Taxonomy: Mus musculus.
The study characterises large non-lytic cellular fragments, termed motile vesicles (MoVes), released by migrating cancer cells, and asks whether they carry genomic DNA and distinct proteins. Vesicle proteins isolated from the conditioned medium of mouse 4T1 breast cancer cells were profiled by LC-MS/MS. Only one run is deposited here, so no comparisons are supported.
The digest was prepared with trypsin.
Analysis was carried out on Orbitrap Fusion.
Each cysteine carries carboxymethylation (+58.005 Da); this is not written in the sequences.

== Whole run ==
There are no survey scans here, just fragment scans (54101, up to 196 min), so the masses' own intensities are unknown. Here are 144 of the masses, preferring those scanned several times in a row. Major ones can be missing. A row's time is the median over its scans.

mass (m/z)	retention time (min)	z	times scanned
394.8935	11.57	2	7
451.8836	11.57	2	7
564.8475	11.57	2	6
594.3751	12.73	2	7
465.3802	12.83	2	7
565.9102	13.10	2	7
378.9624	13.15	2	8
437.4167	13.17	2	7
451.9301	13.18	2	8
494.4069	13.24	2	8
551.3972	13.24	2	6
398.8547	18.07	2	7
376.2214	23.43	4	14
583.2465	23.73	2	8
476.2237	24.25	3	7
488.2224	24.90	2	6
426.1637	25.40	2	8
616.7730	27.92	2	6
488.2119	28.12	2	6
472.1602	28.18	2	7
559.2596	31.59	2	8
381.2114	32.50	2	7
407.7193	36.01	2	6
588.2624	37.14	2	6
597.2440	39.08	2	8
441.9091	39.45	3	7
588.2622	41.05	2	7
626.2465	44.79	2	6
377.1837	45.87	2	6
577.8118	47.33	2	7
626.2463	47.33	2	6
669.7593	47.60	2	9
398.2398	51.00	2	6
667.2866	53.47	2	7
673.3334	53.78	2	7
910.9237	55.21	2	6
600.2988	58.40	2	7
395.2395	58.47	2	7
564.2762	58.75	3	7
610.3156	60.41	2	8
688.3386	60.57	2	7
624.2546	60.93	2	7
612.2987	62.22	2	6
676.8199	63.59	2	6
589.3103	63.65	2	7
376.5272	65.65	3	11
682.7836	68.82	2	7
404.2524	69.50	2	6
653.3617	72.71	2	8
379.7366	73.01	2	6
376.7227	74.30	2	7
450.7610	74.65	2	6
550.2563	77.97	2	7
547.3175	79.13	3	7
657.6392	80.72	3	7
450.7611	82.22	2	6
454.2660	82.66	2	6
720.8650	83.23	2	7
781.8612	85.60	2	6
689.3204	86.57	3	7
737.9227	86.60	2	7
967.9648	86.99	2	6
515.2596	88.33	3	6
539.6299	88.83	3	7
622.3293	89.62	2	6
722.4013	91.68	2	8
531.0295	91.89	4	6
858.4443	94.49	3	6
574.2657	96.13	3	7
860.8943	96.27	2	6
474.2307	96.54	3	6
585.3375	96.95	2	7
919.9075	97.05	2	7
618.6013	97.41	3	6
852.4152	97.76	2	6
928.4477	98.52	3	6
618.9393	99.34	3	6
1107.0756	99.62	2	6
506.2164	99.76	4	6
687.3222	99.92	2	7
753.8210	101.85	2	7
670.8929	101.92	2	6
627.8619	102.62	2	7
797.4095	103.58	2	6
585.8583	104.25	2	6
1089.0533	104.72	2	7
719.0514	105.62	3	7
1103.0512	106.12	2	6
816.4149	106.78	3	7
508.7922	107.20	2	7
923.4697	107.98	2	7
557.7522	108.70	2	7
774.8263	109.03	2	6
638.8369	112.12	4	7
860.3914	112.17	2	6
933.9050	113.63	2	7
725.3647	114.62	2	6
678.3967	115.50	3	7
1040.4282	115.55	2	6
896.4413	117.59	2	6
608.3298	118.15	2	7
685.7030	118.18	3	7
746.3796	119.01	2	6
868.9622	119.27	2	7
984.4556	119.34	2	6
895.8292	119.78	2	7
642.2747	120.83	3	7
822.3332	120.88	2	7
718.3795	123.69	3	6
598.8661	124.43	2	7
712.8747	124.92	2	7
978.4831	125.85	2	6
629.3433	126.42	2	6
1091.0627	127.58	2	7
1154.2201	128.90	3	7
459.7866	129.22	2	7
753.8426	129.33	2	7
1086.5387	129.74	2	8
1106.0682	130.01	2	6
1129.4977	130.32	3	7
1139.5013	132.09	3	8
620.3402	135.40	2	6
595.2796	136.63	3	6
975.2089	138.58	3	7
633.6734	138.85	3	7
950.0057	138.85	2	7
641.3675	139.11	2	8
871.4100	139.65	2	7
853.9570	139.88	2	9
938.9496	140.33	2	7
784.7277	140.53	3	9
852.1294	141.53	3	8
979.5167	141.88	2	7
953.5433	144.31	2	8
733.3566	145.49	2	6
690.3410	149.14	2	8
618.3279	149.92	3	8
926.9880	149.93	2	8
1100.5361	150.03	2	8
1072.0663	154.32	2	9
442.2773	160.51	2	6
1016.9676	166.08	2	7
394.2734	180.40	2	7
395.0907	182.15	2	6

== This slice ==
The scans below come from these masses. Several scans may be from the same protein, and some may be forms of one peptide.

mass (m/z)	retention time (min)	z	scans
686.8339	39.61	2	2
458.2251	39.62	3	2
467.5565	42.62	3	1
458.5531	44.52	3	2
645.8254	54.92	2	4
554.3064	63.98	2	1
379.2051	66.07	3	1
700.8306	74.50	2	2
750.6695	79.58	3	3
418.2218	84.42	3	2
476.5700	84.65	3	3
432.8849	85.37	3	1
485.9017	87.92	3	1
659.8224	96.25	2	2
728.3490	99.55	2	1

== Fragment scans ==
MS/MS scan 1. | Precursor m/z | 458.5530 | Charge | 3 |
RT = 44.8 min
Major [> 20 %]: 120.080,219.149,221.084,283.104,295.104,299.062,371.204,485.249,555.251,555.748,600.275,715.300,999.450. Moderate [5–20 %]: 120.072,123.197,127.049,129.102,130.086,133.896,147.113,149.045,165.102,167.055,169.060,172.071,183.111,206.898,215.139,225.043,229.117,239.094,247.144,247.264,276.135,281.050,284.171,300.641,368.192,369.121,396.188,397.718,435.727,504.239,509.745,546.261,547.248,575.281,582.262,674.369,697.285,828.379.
Suggested sequence: VFQGNLDN[Deamidated]NSHK
Reliability: 0.90
Could also be: VFQGNLDNN[Deamidated]SHK, probability 0.10
The fragments leave the site open.
From: Lactadherin (Mfge8, P21956)
Annotation (best match):
120.080 imm F
129.102 y1-H2O
130.086 y1-NH3
147.113 y1
172.071 int. GN
219.149 a2
229.117 int. LD
247.144 b2
276.135 int. FQ
284.171 y2
300.641 y5 2+
371.204 y3
485.249 y4
546.261 b5
555.251 y10-H2O 2+
555.748 y10-NH3 2+
582.262 y5-H2O
600.275 y5
697.285 y6-H2O
715.300 y6
828.379 y7
999.450 y9

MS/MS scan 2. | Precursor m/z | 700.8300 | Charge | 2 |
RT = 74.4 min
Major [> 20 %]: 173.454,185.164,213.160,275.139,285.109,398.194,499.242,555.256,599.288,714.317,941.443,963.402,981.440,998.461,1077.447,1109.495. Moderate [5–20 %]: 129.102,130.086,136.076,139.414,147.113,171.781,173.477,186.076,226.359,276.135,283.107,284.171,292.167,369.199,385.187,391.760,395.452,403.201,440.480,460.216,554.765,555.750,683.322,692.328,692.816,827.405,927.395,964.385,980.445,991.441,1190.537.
Suggested sequence: [Formyl]-VFQGNLDNNSHK
Reliability: 0.90
From: Lactadherin (Mfge8, P21956)
Annotation:
129.102 y1-H2O
130.086 y1-NH3
147.113 y1
275.139 b2
276.135 int. FQ
284.171 y2
385.187 b3-H2O
403.201 b3
460.216 b4
554.765 y10-H2O 2+
555.256 y10-NH3 2+
599.288 y5
714.317 y6
827.405 y7
941.443 y8
980.445 y9-H2O
981.440 y9-NH3
998.461 y9
1109.495 y10-NH3

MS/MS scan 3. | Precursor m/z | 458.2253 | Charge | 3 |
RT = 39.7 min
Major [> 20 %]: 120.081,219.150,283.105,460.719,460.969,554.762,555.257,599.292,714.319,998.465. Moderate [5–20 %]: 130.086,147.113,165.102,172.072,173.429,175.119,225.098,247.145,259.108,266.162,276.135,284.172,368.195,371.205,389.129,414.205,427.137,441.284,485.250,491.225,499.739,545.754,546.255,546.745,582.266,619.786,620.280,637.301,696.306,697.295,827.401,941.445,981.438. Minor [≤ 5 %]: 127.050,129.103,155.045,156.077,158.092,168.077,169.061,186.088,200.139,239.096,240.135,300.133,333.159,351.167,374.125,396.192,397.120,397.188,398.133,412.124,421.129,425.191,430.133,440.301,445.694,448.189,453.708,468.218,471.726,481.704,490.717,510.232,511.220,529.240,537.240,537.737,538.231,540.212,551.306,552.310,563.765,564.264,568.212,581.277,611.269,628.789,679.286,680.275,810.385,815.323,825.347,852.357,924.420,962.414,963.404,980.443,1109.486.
Relative to scan 1, this peptide measures about 0.98 Da lighter. Shared peaks include that scan's b2, y1, y2, y3 and y4. Shifted by that mass: scan 1's y5 to 599.292, y6 to 714.319, y7 to 827.401, y9 to 998.465.
Suggested sequence: VFQGNLDNNSHK
Reliability: 0.99
From: Lactadherin (Mfge8, P21956)
Annotation:
120.081 imm F
129.103 y1-H2O
130.086 y1-NH3
147.113 y1
158.092 int. QG-CO
172.072 int. GN
186.088 int. QG
219.150 a2
225.098 int. SH
247.145 b2
266.162 y2-H2O
276.135 int. FQ
284.172 y2
300.133 int. QGN
333.159 int. FQG
371.205 y3
414.205 y7 2+
468.218 y4-NH3
485.250 y4
491.225 y9-NH3 2+
499.739 y9 2+
529.240 b5-NH3
554.762 y10-H2O 2+
555.257 y10-NH3 2+
563.765 y10 2+
564.264 y10 2+ 13C
581.277 y5-H2O
582.266 y5-NH3
599.292 y5
628.789 y11-NH3 2+
637.301 y11 2+
696.306 y6-H2O
697.295 y6-NH3
714.319 y6
827.401 y7
924.420 y8-NH3
941.445 y8
981.438 y9-NH3
998.465 y9

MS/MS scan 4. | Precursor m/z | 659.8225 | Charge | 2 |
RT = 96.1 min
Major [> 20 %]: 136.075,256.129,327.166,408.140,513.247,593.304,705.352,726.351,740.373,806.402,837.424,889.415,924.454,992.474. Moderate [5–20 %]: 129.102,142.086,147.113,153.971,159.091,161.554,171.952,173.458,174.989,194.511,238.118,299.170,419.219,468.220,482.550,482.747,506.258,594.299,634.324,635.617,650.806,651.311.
Suggested sequence: [Formyl]-INAWTAQSNSAK
Reliability: 0.90
From: Lactadherin (Mfge8, P21956)
Annotation:
129.102 y1-H2O
142.086 b1
147.113 y1
159.091 imm W
238.118 b2-H2O
256.129 b2
299.170 a3
327.166 b3
419.219 y4
506.258 y5
513.247 b4
634.324 y6
651.311 precursor-NH3 2+
705.352 y7
806.402 y8
992.474 y9

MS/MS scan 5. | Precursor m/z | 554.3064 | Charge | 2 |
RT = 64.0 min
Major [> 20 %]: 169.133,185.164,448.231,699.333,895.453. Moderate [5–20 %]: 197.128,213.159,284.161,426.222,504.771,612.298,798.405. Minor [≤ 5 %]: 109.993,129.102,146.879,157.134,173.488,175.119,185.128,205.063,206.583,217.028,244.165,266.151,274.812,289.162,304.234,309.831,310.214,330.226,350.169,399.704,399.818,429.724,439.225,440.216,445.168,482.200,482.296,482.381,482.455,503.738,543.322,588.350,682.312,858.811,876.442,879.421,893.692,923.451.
Suggested sequence: VLPVSWHNR
Reliability: 0.99
From: Lactadherin (Mfge8, P21956)
Annotation:
169.133 int. PV-CO
175.119 y1
185.164 a2
197.128 int. PV
213.159 b2
266.151 int. PVS-H2O
284.161 int. PVS
289.162 y2
310.214 b3
350.169 y5 2+
399.704 y6 2+
426.222 y3
439.225 y7-H2O 2+
448.231 y7 2+
504.771 y8 2+
612.298 y4
682.312 y5-NH3
699.333 y5
798.405 y6
895.453 y7

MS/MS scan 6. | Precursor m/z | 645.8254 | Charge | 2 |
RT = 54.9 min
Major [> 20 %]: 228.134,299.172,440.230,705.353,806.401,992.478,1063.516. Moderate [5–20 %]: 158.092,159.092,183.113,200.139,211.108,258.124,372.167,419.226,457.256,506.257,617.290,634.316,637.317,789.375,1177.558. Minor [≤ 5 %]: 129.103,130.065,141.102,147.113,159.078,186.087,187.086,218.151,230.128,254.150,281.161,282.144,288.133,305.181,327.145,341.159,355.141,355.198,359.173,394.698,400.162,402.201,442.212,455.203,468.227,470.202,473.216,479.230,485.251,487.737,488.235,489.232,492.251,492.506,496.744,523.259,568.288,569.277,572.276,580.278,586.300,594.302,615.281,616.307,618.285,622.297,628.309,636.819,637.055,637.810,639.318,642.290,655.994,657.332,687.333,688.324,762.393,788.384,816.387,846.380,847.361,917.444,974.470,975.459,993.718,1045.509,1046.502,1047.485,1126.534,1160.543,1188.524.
Compared with scan 4, the neutral mass is about 27.99 Da lighter. Recurring here: that scan's y1, y4, y5, y6, y7, y8 and y9. Shifted by that mass: that scan's b2 to 228.134, b3 to 299.172, b4 to 485.251.
Suggested sequence: INAWTAQSNSAK
Reliability: 0.99
From: Lactadherin (Mfge8, P21956)
Annotation:
129.103 y1-H2O
147.113 y1
158.092 int. NA-CO
159.078 int. SA
159.092 imm W
186.087 int. NA
200.139 a2
211.108 b2-NH3
218.151 y2
228.134 b2
230.128 int. AW-CO
258.124 int. AW
281.161 b3-H2O
282.144 b3-NH3
288.133 int. WT
299.172 b3
305.181 y3
341.159 int. AWT-H2O
359.173 int. AWT
372.167 int. NAW
394.698 y8-H2O 2+
402.201 y4-NH3
419.226 y4
457.256 a4
468.227 b4-NH3
473.216 int. NAWT
485.251 b4
487.737 y9-H2O 2+
488.235 y9-NH3 2+
489.232 y5-NH3
496.744 y9 2+
506.257 y5
523.259 y10-H2O 2+
568.288 b5-H2O
569.277 b5-NH3
580.278 y11-H2O 2+
586.300 b5
616.307 y6-H2O
617.290 y6-NH3
634.316 y6
636.819 precursor-H2O 2+
637.317 precursor-NH3 2+
639.318 b6-H2O
657.332 b6
688.324 y7-NH3
705.353 y7
788.384 y8-H2O
789.375 y8-NH3
806.401 y8
974.470 y9-H2O
975.459 y9-NH3
992.478 y9
1045.509 y10-H2O
1063.516 y10
1126.534 b11-H2O
1160.543 y11-NH3
1177.558 y11

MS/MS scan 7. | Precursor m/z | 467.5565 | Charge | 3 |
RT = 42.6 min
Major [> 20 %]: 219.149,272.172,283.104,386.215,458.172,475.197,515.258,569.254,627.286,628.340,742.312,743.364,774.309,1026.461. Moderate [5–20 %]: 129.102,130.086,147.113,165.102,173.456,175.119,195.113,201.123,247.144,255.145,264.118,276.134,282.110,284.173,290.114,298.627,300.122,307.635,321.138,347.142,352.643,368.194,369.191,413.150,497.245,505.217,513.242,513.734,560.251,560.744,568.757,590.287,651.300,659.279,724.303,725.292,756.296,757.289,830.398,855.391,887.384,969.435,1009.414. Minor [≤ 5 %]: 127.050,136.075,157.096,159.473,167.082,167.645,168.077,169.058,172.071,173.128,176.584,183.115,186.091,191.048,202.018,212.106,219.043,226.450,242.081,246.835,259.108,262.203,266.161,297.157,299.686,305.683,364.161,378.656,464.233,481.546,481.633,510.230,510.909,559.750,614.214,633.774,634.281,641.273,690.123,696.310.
Relative to scan 3, the neutral mass is about 27.99 Da heavier. The peaks in common include scan 3's b2, y1 and y2. Shifted by that mass: scan 3's y4 to 513.242, y5 to 627.286, y6 to 742.312, y7 to 855.391, y8 to 969.435.
Suggested sequence: VFQGNLDNNS[Formyl]HK
Reliability: 0.90
From: Lactadherin (Mfge8, P21956)
Annotation:
129.102 y1-H2O
130.086 y1-NH3
147.113 y1
219.149 a2
247.144 b2
266.161 y2-H2O
284.173 y2
505.217 y9-NH3 2+
513.242 y4
513.734 y9 2+
568.757 y10-H2O 2+
569.254 y10-NH3 2+
627.286 y5
651.300 y11 2+
724.303 y6-H2O
725.292 y6-NH3
742.312 y6
855.391 y7
969.435 y8
1026.461 y9

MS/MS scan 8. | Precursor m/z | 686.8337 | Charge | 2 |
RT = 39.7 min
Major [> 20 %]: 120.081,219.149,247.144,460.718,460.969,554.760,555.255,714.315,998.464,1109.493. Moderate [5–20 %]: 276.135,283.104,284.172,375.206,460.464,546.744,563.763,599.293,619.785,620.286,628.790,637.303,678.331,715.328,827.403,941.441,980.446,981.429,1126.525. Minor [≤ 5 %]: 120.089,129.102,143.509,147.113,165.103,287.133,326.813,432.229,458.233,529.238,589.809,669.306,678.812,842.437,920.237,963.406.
The same neutral mass as scan 3, in a different charge state and at about the same time. Recurring here: that scan's y2, y5, y6, y7, y8, y9, y10 2+ and y11 2+.
Suggested sequence: VFQGNLDNNSHK
Reliability: 0.99
From: Lactadherin (Mfge8, P21956)
Annotation:
120.081 imm F
129.102 y1-H2O
147.113 y1
219.149 a2
247.144 b2
276.135 int. FQ
284.172 y2
375.206 b3
432.229 b4
529.238 b5-NH3
554.760 y10-H2O 2+
555.255 y10-NH3 2+
563.763 y10 2+
599.293 y5
628.790 y11-NH3 2+
637.303 y11 2+
678.331 precursor-NH3 2+
714.315 y6
827.403 y7
941.441 y8
980.446 y9-H2O
981.429 y9-NH3
998.464 y9
1109.493 y10-NH3
1126.525 y10

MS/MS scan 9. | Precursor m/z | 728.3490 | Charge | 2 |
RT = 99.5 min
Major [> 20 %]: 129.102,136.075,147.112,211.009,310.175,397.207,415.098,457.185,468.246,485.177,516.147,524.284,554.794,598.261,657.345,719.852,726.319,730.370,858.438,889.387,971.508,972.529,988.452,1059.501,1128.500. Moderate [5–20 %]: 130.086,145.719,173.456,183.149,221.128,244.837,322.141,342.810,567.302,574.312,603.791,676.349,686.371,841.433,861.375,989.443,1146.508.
Suggested sequence: [Formyl]-DFGHIQYVASYK
Reliability: 0.85
Could also be: anything else, probability 0.15
From: Lactadherin (Mfge8, P21956)
Annotation:
129.102 y1-H2O
130.086 y1-NH3
136.075 imm Y
147.112 y1
310.175 y2
322.141 int. ASY
397.207 y3
457.185 a4
468.246 y4
485.177 b4
554.794 y9 2+
598.261 b5
726.319 b6
730.370 y6
858.438 y7
889.387 b7
971.508 y8
988.452 b8
1059.501 b9
1128.500 b10-H2O
1146.508 b10

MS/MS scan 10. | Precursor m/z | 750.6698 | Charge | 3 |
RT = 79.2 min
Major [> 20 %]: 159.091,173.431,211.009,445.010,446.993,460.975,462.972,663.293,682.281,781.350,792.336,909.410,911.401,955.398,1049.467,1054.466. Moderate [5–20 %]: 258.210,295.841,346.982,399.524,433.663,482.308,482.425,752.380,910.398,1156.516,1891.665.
Suggested sequence: VAHSDDGVQWTVYEEQGS[Formyl]SK
Reliability: 0.20
Could also be: VAHSDDGVQWTVYEEQGSS[Formyl]K, probability 0.20; anything else, probability 0.60
The fragments leave the site open.
From: Lactadherin (Mfge8, P21956), if the peptide is right
Annotation (best match):
159.091 imm W
663.293 y6
682.281 b7
781.350 b8
792.336 y7
909.410 b9
955.398 y8
1054.466 y9

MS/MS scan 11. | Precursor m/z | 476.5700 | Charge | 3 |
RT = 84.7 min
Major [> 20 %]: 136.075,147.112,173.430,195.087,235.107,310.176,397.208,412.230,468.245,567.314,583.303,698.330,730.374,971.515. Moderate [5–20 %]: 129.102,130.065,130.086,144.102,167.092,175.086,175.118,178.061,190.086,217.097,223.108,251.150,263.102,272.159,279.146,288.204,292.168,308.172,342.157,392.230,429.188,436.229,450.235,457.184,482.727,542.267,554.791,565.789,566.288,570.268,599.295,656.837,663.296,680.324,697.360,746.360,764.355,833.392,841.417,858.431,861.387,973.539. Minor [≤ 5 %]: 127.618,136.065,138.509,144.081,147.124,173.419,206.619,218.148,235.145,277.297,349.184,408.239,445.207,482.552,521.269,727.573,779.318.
Relative to scan 9, this peptide measures about 28.00 Da lighter. Recurring here: that scan's y1, y2, y3, y4, y6, y7, y8 and y9 2+. Moved by the same mass: that scan's b4 to 457.184, b5 to 570.268, b6 to 698.330, b7 to 861.387.
Suggested sequence: DFGHIQYVASYK
Reliability: 0.99
From: Lactadherin (Mfge8, P21956)
Annotation:
129.102 y1-H2O
130.086 y1-NH3
136.075 imm Y
147.112 y1
167.092 int. GH-CO
195.087 int. GH
235.107 a2
251.150 int. HI
263.102 b2
292.168 y2-H2O
308.172 int. GHI
310.176 y2
342.157 int. FGH
397.208 y3
429.188 a4
436.229 int. GHIQ
450.235 y4-H2O
457.184 b4
468.245 y4
554.791 y9 2+
567.314 y5
570.268 b5
583.303 y10 2+
656.837 y11 2+
698.330 b6
730.374 y6
833.392 a7
841.417 y7-NH3
858.431 y7
861.387 b7
971.515 y8

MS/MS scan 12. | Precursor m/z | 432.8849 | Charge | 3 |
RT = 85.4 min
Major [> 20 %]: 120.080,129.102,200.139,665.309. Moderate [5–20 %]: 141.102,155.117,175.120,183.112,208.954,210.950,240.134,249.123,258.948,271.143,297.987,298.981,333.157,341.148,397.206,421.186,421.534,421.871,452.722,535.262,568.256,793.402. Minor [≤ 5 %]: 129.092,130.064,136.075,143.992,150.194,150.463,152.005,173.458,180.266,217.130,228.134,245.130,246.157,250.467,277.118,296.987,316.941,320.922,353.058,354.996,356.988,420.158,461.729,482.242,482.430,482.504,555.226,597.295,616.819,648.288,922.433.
Suggested sequence: no confident match

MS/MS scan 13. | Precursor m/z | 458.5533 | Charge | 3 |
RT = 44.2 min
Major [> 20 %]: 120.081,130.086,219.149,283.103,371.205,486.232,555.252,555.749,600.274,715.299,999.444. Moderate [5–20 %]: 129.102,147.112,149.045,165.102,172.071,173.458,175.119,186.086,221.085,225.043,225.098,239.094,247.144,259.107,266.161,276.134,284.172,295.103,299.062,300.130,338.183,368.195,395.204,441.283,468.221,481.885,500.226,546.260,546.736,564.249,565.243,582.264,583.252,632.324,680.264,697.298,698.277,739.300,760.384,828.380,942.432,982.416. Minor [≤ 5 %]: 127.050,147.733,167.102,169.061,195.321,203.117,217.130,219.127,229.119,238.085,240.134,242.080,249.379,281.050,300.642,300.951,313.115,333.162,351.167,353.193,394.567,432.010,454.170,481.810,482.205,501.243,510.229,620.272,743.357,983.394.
Same precursor as scan 1. A modification may sit on another residue here, which would move the fragments between the two sites. Recurring here: that scan's y1, y2, y3, y5, y5 2+, y6, y7 and y9.
Suggested sequence: VFQGNLDNN[Deamidated]SHK
Reliability: 0.95
From: Lactadherin (Mfge8, P21956)
Annotation:
120.081 imm F
129.102 y1-H2O
130.086 y1-NH3
147.112 y1
172.071 int. GN
186.086 int. QG
219.149 a2
225.098 int. SH
229.119 int. LD
247.144 b2
266.161 y2-H2O
276.134 int. FQ
284.172 y2
300.130 int. QGN
300.642 y5 2+
353.193 y3-H2O
371.205 y3
454.170 int. NN[Deamidated]SH
468.221 y4-H2O
486.232 y4
500.226 y9 2+
546.260 b5
555.252 y10-H2O 2+
555.749 y10-NH3 2+
564.249 y10 2+
582.264 y5-H2O
583.252 y5-NH3
600.274 y5
697.298 y6-H2O
698.277 y6-NH3
715.299 y6
828.380 y7
942.432 y8
982.416 y9-NH3
999.444 y9

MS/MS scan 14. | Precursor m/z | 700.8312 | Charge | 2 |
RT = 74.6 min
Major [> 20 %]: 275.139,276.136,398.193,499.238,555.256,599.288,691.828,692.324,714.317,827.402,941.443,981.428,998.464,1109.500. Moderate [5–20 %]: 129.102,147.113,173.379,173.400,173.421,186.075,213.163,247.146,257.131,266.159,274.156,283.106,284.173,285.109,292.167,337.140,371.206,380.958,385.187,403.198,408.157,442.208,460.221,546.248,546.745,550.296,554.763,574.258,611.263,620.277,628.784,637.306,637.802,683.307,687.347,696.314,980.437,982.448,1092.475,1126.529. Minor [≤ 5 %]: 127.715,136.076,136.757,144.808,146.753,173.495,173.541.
Same precursor as scan 2 and at about the same time. Shared peaks include scan 2's b4, y1, y2, y5, y6, y7, y8 and y9.
Suggested sequence: [Formyl]-VFQGNLDNNSHK
Reliability: 0.90
From: Lactadherin (Mfge8, P21956)
Annotation:
129.102 y1-H2O
147.113 y1
247.146 a2
257.131 b2-H2O
266.159 y2-H2O
275.139 b2
276.136 int. FQ
284.173 y2
371.206 y3
385.187 b3-H2O
403.198 b3
442.208 b4-H2O
460.221 b4
554.763 y10-H2O 2+
555.256 y10-NH3 2+
574.258 b5
599.288 y5
628.784 y11-NH3 2+
637.306 y11 2+
637.802 y11 2+ 13C
687.347 b6
691.828 precursor-H2O 2+
692.324 precursor-NH3 2+
696.314 y6-H2O
714.317 y6
827.402 y7
941.443 y8
981.428 y9-NH3
998.464 y9
1109.500 y10-NH3
1126.529 y10

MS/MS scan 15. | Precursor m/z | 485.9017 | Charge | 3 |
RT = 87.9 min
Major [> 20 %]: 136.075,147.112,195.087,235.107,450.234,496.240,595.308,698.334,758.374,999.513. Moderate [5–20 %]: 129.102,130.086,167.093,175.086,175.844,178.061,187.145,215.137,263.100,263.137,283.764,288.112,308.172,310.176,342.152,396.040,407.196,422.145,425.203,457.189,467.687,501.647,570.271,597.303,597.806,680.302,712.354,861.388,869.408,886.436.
Relative to scan 11, this peptide measures about 28.00 Da heavier. Recurring here: scan 11's b2, b4, b5, b6, b7, y1 and y2. Moved by the same mass: scan 11's y3 to 425.203, y4 to 496.240, y5 to 595.308, y6 to 758.374, y7 to 886.436.
Suggested sequence: DFGHIQYVAS[Formyl]YK
Reliability: 0.90
From: Lactadherin (Mfge8, P21956)
Annotation:
129.102 y1-H2O
130.086 y1-NH3
136.075 imm Y
147.112 y1
167.093 int. GH-CO
195.087 int. GH
235.107 a2
263.100 b2
263.137 int. YV
308.172 int. GHI
310.176 y2
407.196 y3-H2O
425.203 y3
457.189 b4
496.240 y4
570.271 b5
595.308 y5
597.303 y10 2+
597.806 y10 2+ 13C
698.334 b6
758.374 y6
861.388 b7
869.408 y7-NH3
886.436 y7
999.513 y8

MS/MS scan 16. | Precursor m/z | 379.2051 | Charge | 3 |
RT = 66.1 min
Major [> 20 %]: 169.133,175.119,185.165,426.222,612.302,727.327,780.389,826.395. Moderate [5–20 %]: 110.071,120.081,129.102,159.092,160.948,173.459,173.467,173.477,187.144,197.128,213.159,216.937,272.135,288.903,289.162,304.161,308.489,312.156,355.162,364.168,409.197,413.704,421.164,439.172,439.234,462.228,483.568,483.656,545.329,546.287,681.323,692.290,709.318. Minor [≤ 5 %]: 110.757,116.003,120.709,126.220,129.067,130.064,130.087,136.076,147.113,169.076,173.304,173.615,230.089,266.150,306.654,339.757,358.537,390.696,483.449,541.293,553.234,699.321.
Relative to scan 5, this peptide measures about 28.00 Da heavier. Recurring here: that scan's b2, y1, y2, y3 and y4. Shifted by that mass, divided by the ion's charge: scan 5's y5 to 727.327, y5 2+ to 364.168, y6 to 826.395, y6 2+ to 413.704, y7 2+ to 462.228.
Suggested sequence: VLPVS[Formyl]WHNR
Reliability: 0.90
From: Lactadherin (Mfge8, P21956)
Annotation:
110.071 imm H
159.092 imm W
169.133 int. PV-CO
175.119 y1
185.165 a2
197.128 int. PV
213.159 b2
272.135 y2-NH3
289.162 y2
306.654 y4 2+
308.489 y7 3+
312.156 int. PVS[Formyl]
355.162 y5-H2O 2+
364.168 y5 2+
409.197 y3-NH3
413.704 y6 2+
421.164 int. S[Formyl]WH-H2O
426.222 y3
439.172 int. S[Formyl]WH
462.228 y7 2+
612.302 y4
709.318 y5-H2O
727.327 y5
826.395 y6

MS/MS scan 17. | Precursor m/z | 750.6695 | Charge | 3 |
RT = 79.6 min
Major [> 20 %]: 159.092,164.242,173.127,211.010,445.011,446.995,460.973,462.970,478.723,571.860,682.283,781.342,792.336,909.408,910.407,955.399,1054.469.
Suggested sequence: VAHSDDGVQWTVYEEQGS[Formyl]SK
Reliability: 0.20
Could also be: VAHSDDGVQWTVYEEQGSS[Formyl]K, probability 0.20; anything else, probability 0.60
The fragments leave the site open.
From: Lactadherin (Mfge8, P21956), if the peptide is right
Annotation (best match):
159.092 imm W
682.283 b7
781.342 b8
792.336 y7
909.408 b9
910.407 b9 13C
955.399 y8
1054.469 y9

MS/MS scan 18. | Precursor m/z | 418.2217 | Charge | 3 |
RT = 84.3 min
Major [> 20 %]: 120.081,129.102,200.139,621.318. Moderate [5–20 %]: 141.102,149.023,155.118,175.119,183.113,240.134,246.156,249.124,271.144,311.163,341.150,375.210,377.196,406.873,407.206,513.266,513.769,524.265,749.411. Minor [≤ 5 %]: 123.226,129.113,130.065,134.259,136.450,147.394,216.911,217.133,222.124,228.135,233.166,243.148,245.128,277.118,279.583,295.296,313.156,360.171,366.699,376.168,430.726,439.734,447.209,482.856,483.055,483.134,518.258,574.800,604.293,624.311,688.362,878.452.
Suggested sequence: NIFEKPFMAR
Reliability: 0.99
From: Lactadherin (Mfge8, P21956)
Annotation:
120.081 imm F
129.113 imm R
175.119 y1
200.139 a2
217.133 int. PF-CO
228.135 b2
245.128 int. PF
246.156 y2
249.124 int. FE-CO
277.118 int. FE
311.163 y5 2+
360.171 y3-NH3
366.699 y6-NH3 2+
376.168 int. PFM
377.196 y3
430.726 y7-H2O 2+
439.734 y7 2+
447.209 int. PFMA
513.266 y8 2+
513.769 y8 2+ 13C
524.265 y4
604.293 y5-NH3
621.318 y5
749.411 y6
878.452 y7

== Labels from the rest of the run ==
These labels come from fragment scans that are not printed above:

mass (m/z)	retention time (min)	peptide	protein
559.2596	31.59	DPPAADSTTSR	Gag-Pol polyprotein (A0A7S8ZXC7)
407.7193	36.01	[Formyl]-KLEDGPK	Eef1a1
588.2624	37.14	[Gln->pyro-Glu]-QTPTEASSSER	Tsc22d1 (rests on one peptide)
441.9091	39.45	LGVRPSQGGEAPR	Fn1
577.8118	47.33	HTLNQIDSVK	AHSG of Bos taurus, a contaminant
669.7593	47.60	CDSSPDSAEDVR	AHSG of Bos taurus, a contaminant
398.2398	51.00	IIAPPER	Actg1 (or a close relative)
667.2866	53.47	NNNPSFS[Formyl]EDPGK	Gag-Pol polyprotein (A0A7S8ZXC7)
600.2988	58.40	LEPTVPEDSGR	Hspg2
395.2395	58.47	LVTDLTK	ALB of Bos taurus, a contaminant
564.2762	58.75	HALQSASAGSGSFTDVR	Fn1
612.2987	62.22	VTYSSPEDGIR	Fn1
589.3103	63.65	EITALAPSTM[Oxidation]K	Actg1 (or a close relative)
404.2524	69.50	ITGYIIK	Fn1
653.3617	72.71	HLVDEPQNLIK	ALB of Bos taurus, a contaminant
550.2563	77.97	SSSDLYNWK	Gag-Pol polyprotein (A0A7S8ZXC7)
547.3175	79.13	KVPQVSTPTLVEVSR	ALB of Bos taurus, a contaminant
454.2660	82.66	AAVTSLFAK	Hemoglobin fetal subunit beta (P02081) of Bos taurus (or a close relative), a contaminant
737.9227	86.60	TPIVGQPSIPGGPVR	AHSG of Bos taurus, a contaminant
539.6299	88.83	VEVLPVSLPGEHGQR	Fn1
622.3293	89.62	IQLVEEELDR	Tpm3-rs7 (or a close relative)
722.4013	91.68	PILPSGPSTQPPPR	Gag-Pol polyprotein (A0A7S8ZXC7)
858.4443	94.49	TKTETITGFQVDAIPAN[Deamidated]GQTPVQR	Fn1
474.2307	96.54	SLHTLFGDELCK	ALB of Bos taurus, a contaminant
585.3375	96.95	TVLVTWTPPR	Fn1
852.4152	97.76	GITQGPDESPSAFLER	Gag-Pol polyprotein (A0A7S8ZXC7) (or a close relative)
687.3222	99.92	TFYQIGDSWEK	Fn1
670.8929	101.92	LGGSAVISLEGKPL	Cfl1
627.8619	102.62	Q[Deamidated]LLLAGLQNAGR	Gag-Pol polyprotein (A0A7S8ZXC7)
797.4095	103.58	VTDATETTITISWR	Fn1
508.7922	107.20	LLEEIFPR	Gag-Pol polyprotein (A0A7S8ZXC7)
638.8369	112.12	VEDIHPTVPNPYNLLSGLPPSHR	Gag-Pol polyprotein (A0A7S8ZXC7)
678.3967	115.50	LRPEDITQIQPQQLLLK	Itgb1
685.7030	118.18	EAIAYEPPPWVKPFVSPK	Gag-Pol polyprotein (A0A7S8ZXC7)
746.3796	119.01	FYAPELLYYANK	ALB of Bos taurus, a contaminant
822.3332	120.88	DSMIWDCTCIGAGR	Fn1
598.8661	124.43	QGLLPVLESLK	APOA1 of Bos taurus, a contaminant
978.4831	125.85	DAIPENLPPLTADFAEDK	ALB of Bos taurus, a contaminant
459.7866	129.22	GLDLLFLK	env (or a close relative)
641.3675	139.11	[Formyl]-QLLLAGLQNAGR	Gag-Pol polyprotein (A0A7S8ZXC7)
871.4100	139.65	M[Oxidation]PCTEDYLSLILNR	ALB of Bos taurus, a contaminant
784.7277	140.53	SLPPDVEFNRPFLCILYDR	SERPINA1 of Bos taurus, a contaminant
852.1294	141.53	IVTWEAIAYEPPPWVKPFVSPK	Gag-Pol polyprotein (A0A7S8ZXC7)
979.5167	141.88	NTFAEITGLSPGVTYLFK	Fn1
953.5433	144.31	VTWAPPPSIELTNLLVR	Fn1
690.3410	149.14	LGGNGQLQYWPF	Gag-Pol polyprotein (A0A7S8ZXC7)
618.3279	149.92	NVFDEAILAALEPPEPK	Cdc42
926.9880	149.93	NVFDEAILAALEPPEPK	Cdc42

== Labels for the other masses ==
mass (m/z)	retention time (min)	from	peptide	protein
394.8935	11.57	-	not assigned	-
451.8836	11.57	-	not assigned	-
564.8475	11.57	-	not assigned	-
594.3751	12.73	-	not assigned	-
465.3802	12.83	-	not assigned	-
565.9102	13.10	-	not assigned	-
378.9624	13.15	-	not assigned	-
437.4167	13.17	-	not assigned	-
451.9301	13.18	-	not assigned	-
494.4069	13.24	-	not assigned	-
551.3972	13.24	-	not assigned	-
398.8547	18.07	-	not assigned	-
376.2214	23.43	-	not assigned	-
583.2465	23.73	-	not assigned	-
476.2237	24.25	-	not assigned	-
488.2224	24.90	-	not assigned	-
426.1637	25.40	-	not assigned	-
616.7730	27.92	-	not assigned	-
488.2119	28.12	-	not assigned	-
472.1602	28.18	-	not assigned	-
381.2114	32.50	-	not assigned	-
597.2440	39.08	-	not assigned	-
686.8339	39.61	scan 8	VFQGNLDNNSHK	Mfge8
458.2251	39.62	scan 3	VFQGNLDNNSHK	Mfge8
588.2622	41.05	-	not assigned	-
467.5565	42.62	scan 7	VFQGNLDNNS[Formyl]HK	Mfge8
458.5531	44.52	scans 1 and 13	VFQGNLDNN[Deamidated]SHK	Mfge8
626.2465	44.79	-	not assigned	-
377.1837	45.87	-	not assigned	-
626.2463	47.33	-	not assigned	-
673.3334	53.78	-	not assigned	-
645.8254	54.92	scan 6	INAWTAQSNSAK	Mfge8
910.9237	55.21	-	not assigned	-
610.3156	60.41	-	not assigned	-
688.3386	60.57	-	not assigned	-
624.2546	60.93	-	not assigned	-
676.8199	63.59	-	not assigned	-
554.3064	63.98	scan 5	VLPVSWHNR	Mfge8
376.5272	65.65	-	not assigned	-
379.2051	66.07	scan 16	VLPVS[Formyl]WHNR	Mfge8
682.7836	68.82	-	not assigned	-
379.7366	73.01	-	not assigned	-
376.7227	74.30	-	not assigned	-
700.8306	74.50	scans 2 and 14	[Formyl]-VFQGNLDNNSHK	Mfge8
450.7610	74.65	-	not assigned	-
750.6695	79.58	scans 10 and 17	VAHSDDGVQWTVYEEQGS[Formyl]SK (only a guess)	Mfge8, if the peptide is right
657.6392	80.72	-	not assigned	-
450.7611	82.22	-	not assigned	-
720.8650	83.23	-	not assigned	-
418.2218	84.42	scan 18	NIFEKPFMAR	Mfge8
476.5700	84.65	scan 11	DFGHIQYVASYK	Mfge8
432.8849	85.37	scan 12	not assigned	-
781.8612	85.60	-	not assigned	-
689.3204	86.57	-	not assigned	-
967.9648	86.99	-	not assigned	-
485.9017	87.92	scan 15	DFGHIQYVAS[Formyl]YK	Mfge8
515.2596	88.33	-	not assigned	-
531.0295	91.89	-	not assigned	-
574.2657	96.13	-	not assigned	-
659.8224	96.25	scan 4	[Formyl]-INAWTAQSNSAK	Mfge8
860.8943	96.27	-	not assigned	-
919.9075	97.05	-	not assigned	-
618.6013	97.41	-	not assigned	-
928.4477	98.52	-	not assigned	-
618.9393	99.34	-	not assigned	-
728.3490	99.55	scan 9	[Formyl]-DFGHIQYVASYK	Mfge8
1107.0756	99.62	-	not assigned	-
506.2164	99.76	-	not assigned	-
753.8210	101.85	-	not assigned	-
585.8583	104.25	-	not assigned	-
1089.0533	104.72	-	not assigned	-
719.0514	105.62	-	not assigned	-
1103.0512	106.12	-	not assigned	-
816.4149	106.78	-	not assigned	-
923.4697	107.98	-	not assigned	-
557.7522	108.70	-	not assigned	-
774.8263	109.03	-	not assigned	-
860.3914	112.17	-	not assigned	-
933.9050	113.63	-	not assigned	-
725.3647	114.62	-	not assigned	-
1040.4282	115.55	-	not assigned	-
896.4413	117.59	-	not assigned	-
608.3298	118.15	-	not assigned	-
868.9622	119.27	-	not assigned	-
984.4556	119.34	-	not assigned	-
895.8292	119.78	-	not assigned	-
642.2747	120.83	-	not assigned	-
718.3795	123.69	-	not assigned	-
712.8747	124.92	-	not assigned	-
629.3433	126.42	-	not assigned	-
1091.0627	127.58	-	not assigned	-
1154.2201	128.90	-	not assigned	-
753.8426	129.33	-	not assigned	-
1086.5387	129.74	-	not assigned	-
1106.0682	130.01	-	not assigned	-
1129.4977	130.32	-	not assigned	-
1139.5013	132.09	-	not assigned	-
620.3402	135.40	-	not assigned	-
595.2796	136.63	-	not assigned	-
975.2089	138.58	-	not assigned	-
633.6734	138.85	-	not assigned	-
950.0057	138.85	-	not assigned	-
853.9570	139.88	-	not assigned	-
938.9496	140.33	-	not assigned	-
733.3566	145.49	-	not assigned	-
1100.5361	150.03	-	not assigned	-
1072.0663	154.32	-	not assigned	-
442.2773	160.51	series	likely an ethoxylated polymer, one of a series with steps of C2H4O	-
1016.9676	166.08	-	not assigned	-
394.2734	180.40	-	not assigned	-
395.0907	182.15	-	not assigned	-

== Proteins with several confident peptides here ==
- Scans 1, 2, 3, 4, 5, 6, 7, 8, 9, 11, 13, 14, 15, 16 and 18: 5 peptides of Lactadherin (Mfge8, P21956). These scans cover residues 353-364, 387-398, 419-430, 432-441 and 445-453 of its 463 residues. Scans 10 and 17 may belong here too.